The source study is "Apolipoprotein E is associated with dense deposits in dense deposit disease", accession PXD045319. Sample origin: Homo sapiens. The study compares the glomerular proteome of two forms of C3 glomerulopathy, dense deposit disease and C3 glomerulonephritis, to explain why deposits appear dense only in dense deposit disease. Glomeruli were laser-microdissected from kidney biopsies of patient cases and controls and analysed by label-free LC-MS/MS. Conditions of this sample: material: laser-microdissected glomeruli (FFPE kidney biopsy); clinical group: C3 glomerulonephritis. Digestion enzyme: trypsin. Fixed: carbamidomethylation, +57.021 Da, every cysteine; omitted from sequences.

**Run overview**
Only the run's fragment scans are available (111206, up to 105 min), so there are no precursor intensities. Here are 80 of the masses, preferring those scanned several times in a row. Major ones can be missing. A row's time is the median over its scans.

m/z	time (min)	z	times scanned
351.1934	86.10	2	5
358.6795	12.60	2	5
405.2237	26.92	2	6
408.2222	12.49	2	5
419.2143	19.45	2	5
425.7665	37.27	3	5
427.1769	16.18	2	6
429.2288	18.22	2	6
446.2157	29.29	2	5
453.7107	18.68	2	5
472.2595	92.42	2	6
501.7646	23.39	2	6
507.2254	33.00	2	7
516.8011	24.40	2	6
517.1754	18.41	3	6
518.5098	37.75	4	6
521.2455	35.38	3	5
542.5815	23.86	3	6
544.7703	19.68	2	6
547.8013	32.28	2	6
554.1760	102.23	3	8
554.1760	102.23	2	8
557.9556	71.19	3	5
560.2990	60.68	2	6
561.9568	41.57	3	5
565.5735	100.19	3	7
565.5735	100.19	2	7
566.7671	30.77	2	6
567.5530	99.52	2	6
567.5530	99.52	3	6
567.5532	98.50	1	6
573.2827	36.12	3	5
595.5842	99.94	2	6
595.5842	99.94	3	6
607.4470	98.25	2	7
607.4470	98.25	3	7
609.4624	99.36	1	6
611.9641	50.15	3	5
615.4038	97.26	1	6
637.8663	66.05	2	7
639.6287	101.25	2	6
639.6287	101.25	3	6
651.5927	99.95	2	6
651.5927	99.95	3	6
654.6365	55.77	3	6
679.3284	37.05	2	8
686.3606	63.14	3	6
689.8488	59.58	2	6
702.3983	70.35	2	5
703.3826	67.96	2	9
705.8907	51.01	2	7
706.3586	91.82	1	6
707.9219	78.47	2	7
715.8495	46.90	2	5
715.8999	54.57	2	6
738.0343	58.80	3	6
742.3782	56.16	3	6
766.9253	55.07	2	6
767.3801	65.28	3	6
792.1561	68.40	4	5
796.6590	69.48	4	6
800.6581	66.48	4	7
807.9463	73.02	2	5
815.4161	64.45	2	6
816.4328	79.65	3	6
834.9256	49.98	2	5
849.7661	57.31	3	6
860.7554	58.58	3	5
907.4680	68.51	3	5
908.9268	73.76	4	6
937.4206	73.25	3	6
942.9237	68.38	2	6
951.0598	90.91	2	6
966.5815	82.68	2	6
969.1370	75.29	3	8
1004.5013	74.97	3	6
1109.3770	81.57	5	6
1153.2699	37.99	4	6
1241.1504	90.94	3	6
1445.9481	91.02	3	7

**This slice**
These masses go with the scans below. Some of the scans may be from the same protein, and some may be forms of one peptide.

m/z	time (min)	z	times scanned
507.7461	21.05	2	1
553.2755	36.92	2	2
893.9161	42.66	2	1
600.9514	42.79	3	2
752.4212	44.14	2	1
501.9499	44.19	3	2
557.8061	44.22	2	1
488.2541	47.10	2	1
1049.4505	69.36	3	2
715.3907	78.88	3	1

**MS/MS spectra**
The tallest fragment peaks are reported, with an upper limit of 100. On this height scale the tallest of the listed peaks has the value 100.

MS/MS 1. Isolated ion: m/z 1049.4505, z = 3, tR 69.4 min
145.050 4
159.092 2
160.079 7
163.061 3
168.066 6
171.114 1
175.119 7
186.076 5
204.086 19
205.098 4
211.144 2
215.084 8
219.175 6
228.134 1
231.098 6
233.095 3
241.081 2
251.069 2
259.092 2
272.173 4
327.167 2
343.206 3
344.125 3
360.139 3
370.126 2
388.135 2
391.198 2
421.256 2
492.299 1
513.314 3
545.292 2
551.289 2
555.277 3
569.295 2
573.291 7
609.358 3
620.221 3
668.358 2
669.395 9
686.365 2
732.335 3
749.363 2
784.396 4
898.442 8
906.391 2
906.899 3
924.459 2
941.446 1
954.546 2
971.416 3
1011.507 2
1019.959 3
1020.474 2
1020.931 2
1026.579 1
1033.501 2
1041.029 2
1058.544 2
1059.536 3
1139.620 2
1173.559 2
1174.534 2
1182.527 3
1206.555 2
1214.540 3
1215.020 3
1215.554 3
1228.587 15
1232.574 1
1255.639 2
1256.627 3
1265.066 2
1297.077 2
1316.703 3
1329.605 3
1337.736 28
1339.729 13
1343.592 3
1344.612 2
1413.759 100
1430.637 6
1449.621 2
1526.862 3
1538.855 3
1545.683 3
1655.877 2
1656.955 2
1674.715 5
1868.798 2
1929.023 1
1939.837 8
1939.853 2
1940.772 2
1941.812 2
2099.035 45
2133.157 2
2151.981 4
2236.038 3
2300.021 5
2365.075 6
Possible sequences:
* MTEEEVEM[Oxidation]LVAGHEDSN[Deamidated]GCINYEAFVR [very strong]
Protein: Myosin light polypeptide 6 (MYL6, P60660)
Ion assignments: 1228.59 [y10] | 898.44 [y7] | 215.08 [b2-H2O] | 1939.84 [y17] | 175.12 [y1] | 1430.64 [y12] | 1674.72 [y14] | 2151.98 [y19] | 205.10 [a2] | 784.40 [y6] | 344.13 [b3-H2O] | 906.90 [y15 2+ M+1] | 233.10 [b2] | 1019.96 [y18 2+] | 1343.59 [y11] | 1182.53 [y21-CH4SO 2+] | 620.22 [b5] | 1545.68 [y13] | 1214.54 [y21 2+] | 1011.51 [y8] | 1868.80 [y16] | 906.39 [y15 2+] | 421.26 [y3] | 492.30 [y4]

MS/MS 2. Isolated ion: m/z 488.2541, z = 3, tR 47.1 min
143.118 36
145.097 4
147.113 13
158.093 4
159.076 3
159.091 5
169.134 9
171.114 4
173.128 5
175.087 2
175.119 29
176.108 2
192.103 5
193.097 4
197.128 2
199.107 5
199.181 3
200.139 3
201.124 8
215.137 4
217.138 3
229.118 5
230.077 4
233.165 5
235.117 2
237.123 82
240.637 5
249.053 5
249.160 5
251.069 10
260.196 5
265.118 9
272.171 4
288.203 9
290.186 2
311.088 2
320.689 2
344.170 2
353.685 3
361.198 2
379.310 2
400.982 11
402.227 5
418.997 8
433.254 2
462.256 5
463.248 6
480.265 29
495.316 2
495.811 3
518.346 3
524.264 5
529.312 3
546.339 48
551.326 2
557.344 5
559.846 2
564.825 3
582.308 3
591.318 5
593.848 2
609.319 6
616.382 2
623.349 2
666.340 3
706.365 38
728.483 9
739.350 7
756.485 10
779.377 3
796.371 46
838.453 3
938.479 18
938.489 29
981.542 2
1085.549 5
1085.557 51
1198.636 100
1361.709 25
Possible sequences:
* TYLFK[Methyl]GSQYWR [strong]
Protein: Vitronectin (VTN, P04004)
Ion assignments: 1198.64 [y9] | 237.12 [a2] | 1085.56 [y8] | 796.37 [y6] | 938.49 [y7] | 175.12 [y1] | 1361.71 [y10] | 265.12 [b2] | 739.35 [y5] | 591.32 [y9-NH3 2+] | 1085.55 [b9-NH3] | 159.09 [imm(W)] | 524.26 [y3] | 158.09 [y1-NH3] | 200.14 [internal K[Methyl]G] | 290.19 [internal FK[Methyl]] | 361.20 [y2] | 344.17 [y2-NH3]

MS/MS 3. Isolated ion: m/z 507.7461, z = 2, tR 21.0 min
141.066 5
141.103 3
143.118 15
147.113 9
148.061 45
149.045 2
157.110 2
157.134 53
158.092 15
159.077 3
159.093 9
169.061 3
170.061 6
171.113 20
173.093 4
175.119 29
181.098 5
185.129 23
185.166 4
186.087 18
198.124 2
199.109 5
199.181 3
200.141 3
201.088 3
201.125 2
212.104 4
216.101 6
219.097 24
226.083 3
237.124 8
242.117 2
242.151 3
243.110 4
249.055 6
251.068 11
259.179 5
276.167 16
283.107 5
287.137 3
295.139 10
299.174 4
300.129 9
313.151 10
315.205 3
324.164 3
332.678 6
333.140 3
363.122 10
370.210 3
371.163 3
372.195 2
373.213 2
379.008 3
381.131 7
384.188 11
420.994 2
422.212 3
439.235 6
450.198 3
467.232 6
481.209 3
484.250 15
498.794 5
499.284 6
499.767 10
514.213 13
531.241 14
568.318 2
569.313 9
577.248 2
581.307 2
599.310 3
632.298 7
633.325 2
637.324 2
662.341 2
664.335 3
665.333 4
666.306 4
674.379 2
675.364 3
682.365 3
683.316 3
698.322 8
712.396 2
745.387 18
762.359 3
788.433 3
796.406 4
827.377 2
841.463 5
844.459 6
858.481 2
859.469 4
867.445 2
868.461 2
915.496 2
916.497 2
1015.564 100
Possible sequences:
* ALGQNPTNAE [very strong]
Protein: Myosin light polypeptide 6 (MYL6, P60660) (or a close relative)
Ion assignments: 157.13 [a2] | 148.06 [y1] | 219.10 [y2] | 185.13 [b2] | 484.25 [b5] | 531.24 [y5] | 514.21 [y5-NH3] | 384.19 [internal PTNA] | 313.15 [internal NPT] | 295.14 [internal NPT-H2O] | 300.13 [internal GQN] | 467.23 [b5-NH3] | 796.41 [b8] | 299.17 [internal LGQ] | 665.33 [b7-NH3] | 664.34 [b7-H2O] | 287.14 [internal TNA] | 201.09 [y2-H2O] | 333.14 [y3] | 682.37 [b7] | 242.15 [b3] | 370.21 [b4] | 581.31 [b6] | 867.45 [b9]

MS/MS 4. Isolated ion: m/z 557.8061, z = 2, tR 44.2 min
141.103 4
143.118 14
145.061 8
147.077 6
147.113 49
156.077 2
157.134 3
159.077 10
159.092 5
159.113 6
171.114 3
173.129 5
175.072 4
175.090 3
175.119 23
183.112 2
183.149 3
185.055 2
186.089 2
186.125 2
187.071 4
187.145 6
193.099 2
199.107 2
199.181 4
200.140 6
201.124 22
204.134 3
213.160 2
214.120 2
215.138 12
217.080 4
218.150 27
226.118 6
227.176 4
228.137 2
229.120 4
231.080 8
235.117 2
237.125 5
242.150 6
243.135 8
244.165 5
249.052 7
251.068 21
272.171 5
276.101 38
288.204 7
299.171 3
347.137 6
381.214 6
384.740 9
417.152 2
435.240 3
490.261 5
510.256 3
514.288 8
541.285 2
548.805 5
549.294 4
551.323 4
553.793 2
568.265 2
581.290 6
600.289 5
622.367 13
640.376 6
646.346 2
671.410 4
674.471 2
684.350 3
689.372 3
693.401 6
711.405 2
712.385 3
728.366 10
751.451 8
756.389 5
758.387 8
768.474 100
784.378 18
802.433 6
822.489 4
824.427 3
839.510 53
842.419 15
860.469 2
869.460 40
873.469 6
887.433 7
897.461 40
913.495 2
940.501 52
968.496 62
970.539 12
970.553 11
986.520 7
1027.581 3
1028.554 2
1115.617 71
Possible sequences:
* SGMAPRPSLAK [very strong]
Protein: Vitronectin (VTN, P04004)
Ion assignments: 768.47 [y7] | 968.50 [b10] | 839.51 [y8] | 940.50 [a10] | 147.11 [y1] | 897.46 [b9] | 276.10 [b3] | 218.15 [y2] | 201.12 [y2-NH3] | 784.38 [b8] | 622.37 [internal PRPSLA] | 970.55 [y9] | 384.74 [y7 2+] | 145.06 [b2] | 514.29 [y10 2+] | 751.45 [y7-NH3] | 200.14 [y2-H2O] | 347.14 [b4] | 548.81 [parent-H2O 2+] | 600.29 [b6] | 822.49 [y8-NH3] | 549.29 [parent-NH3 2+] | 1027.58 [y10]

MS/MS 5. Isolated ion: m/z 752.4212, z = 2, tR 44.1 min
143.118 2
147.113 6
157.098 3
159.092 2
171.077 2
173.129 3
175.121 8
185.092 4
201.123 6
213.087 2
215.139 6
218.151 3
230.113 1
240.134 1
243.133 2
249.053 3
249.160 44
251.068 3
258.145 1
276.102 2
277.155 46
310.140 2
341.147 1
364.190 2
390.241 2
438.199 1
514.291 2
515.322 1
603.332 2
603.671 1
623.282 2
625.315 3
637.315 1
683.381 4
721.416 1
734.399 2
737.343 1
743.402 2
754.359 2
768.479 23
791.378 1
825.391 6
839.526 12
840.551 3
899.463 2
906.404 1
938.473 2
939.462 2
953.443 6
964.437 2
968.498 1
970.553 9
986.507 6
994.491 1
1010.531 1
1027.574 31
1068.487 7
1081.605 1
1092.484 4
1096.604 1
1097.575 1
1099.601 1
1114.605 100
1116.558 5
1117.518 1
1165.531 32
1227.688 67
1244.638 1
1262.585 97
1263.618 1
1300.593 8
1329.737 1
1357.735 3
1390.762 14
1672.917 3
Against scan 4, the neutral mass is about 389.23 Da heavier. The peaks in common include scan 4's y1, y2, y7, y9, y10 and y10 2+. Shifted by that mass: scan 4's b10 to 1357.74 (b13 here).
Possible sequences:
* IYISGMAPRPSLAK [very strong]
Protein: Vitronectin (VTN, P04004)
Ion assignments: 1114.61 [y11] | 1227.69 [y12] | 277.16 [b2] | 249.16 [a2] | 1027.57 [y10] | 768.48 [y7] | 1390.76 [y13] | 970.55 [y9] | 201.12 [y2-NH3] | 147.11 [y1] | 185.09 [internal PS] | 218.15 [y2] | 157.10 [internal PS-CO] | 1357.74 [b13] | 390.24 [b3] | 364.19 [internal YIS] | 276.10 [internal SGM] | 514.29 [y10 2+] | 240.13 [internal ISG-H2O] | 1329.74 [a13] | 515.32 [y5] | 1096.60 [y11-H2O] | 1097.58 [y11-NH3] | 258.15 [internal ISG]

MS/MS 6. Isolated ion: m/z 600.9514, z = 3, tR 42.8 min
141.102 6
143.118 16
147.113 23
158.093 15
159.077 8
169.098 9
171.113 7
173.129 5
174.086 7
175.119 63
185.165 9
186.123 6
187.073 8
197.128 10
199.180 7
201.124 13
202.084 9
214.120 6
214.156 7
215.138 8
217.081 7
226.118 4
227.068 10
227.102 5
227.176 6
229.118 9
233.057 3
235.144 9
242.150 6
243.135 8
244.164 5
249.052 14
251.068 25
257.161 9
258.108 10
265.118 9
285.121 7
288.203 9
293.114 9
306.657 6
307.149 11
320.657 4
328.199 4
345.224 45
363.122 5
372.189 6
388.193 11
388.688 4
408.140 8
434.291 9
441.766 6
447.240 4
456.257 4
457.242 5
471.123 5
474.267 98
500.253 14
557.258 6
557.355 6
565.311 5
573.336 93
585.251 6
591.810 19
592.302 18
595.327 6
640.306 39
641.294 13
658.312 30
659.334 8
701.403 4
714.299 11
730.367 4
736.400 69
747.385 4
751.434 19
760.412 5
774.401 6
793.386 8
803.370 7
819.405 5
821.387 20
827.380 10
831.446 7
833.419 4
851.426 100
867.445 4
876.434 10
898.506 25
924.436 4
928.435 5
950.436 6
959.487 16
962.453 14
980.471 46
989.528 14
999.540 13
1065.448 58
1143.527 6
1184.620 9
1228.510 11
Possible sequences:
* NK[Methyl]DQGTYEDYVEGLR [moderate]
* NKD[Methyl]QGTYEDYVEGLR [very weak]
Positional isomers that this scan does not fully resolve.
Protein: Myosin light polypeptide 6 (MYL6, P60660)
Ion assignments (top candidate): 851.43 [y7] | 474.27 [y4] | 573.34 [y5] | 736.40 [y6] | 175.12 [y1] | 1065.45 [b9] | 980.47 [y8] | 345.22 [y3] | 640.31 [b6-H2O] | 658.31 [b6] | 821.39 [b7] | 143.12 [internal GL-CO] | 158.09 [y1-NH3] | 500.25 [b4] | 962.45 [y8-H2O] | 201.12 [internal VE-CO] | 641.29 [b6-NH3] | 1228.51 [b10] | 229.12 [internal VE] | 293.11 [internal YE] | 257.16 [b2] | 265.12 [internal TY] | 288.20 [y2] | 408.14 [internal YED] | 187.07 [internal EG] | 159.08 [internal GT] | 793.39 [a7] | 803.37 [b7-H2O] | 171.11 [internal GL] | 372.19 [b3] | 1143.53 [y9] | 457.24 [y4-NH3] | 456.26 [y4-H2O] | 833.42 [y7-H2O] | 320.66 [b6-H2O 2+] | 328.20 [y3-NH3]

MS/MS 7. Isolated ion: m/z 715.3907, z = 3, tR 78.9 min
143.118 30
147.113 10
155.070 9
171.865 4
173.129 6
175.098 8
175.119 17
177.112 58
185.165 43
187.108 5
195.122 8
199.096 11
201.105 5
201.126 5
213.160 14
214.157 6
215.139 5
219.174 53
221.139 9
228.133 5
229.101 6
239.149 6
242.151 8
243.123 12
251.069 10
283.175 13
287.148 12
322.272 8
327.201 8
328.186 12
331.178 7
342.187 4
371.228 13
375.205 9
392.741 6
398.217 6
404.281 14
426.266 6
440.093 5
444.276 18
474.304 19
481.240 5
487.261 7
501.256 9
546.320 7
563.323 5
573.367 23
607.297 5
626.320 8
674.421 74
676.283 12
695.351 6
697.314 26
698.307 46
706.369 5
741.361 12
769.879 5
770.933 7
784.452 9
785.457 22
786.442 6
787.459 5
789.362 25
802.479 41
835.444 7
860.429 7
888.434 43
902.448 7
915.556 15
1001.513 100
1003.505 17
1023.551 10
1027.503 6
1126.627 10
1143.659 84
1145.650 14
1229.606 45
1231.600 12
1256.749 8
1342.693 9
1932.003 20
Possible sequences:
* VLDFEHFLPMLQTVAK[Methyl]NK [moderate]
* VLDFEHFLPMLQTVAKNK[Methyl] [very weak]
Positional isomers that this scan does not fully resolve.
Protein: Myosin light polypeptide 6 (MYL6, P60660)
Ion assignments (top candidate): 1001.51 [b8] | 1143.66 [y10] | 674.42 [y6] | 1229.61 [b10] | 888.43 [b7] | 185.17 [a2] | 802.48 [y7] | 573.37 [y5] | 785.46 [y7-NH3] | 1932.00 [y16] | 474.30 [y4] | 915.56 [y8] | 213.16 [b2] | 741.36 [b6] | 328.19 [b3] | 1126.63 [y10-NH3] | 147.11 [y1] | 1342.69 [b11] | 501.26 [b8 2+] | 1256.75 [y11] | 242.15 [internal LQ] | 770.93 [y13 2+] | 860.43 [a7] | 398.22 [internal HFL] | 214.16 [internal AK[Methyl]] | 392.74 [y7-H2O 2+] | 229.10 [internal PM] | 173.13 [internal TV-CO] | 563.32 [y10-H2O 2+] | 201.13 [internal TV] | 201.11 [internal PM-CO] | 342.19 [internal LPM]

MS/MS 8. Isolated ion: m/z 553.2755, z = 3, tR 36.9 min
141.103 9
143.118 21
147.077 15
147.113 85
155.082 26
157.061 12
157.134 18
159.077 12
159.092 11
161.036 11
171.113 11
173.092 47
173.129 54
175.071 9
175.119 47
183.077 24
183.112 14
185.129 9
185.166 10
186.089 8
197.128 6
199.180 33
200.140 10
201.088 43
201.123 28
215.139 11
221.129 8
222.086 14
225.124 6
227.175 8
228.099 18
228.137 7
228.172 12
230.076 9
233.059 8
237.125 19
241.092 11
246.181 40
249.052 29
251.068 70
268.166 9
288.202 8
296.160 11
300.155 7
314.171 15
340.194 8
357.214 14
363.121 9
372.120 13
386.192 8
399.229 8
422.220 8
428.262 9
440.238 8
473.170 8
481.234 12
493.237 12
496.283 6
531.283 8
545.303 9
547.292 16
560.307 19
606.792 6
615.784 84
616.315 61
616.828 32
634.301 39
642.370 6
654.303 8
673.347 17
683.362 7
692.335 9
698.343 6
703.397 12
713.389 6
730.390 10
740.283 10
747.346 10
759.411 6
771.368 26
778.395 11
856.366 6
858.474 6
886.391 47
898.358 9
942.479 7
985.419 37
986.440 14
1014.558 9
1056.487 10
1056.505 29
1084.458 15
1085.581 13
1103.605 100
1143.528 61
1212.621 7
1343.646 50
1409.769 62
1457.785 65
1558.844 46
Possible sequences: no reliable match

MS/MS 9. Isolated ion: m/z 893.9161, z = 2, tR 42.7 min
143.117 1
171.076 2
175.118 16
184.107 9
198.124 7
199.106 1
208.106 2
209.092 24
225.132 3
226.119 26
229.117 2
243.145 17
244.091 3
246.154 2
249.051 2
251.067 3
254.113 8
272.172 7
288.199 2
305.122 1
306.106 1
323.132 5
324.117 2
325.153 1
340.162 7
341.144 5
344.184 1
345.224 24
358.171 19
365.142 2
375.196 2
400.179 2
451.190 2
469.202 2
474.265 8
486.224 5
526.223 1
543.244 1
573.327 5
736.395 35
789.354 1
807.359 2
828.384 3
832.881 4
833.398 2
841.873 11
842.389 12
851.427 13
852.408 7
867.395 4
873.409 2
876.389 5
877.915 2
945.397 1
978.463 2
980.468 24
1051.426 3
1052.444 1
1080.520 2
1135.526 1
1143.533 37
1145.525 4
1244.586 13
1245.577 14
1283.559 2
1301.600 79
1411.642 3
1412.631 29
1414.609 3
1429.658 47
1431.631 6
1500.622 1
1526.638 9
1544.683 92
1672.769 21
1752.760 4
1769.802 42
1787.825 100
Possible sequences:
* NKDQGTYEDYVEGLR [very strong]
Protein: Myosin light polypeptide 6 (MYL6, P60660)
Ion assignments: 1544.68 [y13] | 1301.60 [y11] | 1429.66 [y12] | 1143.53 [y9] | 736.40 [y6] | 1412.63 [y12-NH3] | 226.12 [b2-NH3] | 980.47 [y8] | 345.22 [y3] | 1672.77 [y14] | 358.17 [b3] | 243.15 [b2] | 175.12 [y1] | 1244.59 [y10] | 851.43 [y7] | 474.27 [y4] | 340.16 [b3-H2O] | 573.33 [y5] | 486.22 [b4] | 341.14 [b3-NH3] | 225.13 [b2-H2O] | 1051.43 [b9] | 244.09 [internal DQ] | 828.38 [y14-NH3 2+] | 1411.64 [y12-H2O] | 469.20 [b4-NH3] | 229.12 [internal VE] | 288.20 [y2] | 807.36 [b7] | 543.24 [b5] | 789.35 [b7-H2O] | 526.22 [b9 2+]

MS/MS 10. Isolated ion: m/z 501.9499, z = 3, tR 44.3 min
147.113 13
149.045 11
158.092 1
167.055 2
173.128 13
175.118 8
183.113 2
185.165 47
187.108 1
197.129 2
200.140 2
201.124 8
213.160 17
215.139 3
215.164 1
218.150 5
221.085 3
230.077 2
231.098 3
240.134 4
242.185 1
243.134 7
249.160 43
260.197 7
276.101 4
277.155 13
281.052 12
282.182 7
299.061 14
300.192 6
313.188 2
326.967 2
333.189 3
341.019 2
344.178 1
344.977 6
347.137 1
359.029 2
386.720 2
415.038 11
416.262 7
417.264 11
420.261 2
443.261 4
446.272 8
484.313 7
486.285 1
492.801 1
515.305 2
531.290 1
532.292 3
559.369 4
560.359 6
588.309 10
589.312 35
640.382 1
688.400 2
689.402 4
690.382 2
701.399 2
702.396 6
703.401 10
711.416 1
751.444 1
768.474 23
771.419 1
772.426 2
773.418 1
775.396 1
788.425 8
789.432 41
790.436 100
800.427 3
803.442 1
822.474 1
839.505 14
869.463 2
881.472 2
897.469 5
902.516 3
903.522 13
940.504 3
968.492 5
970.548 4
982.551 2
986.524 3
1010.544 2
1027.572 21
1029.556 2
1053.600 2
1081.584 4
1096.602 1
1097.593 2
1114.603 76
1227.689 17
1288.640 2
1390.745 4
Same neutral mass as scan 5, in a different charge state and at about the same time. The peaks in common include scan 5's y1, y2, y7, y9, y10, y11, y12 and y13.
Possible sequences:
* IYISGMAPRPSLAK [very strong]
Protein: Vitronectin (VTN, P04004)
Ion assignments: 1114.60 [y11] | 249.16 [a2] | 768.47 [y7] | 1027.57 [y10] | 1227.69 [y12] | 839.51 [y8] | 147.11 [y1] | 277.16 [b2] | 201.12 [y2-NH3] | 218.15 [y2] | 1390.75 [y13] | 970.55 [y9] | 276.10 [internal SGM] | 200.14 [y2-H2O] | 1010.54 [y10-NH3] | 420.26 [y8 2+] | 347.14 [internal SGMA] | 1096.60 [y11-H2O] | 751.44 [y7-NH3]
Probably co-isolated: VLSIGDGIAR [z=2] - 175.12 [y1] | 213.16 [b2] | 300.19 [b3] | 416.26 [y4] | 531.29 [y5] | 588.31 [y6] | 701.40 [y7] | 788.43 [y8]

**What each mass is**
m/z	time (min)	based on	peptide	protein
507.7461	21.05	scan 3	ALGQNPTNAE	MYL6 (or a close relative)
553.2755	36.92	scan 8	unknown	-
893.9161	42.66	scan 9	NKDQGTYEDYVEGLR	MYL6
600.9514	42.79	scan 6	NK[Methyl]DQGTYEDYVEGLR (site uncertain)	MYL6
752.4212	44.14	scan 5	IYISGMAPRPSLAK	VTN
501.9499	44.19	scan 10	IYISGMAPRPSLAK	VTN
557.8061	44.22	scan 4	SGMAPRPSLAK	VTN
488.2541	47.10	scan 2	TYLFK[Methyl]GSQYWR	VTN
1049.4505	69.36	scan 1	MTEEEVEM[Oxidation]LVAGHEDSN[Deamidated]GCINYEAFVR	MYL6
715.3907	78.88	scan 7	VLDFEHFLPMLQTVAK[Methyl]NK (site uncertain)	MYL6

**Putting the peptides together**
- Scans 1, 3, 6, 7 and 9: 4 peptides of Myosin light polypeptide 6 (MYL6, P60660). These scans cover residues 38-47, 64-94 and 120-146 of its 151 residues. 1 of the peptides could also come from a close relative.
- Scans 2, 4, 5 and 10: 3 peptides of Vitronectin (VTN, P04004). These scans cover residues 219-229 and 354-367 of its 478 residues.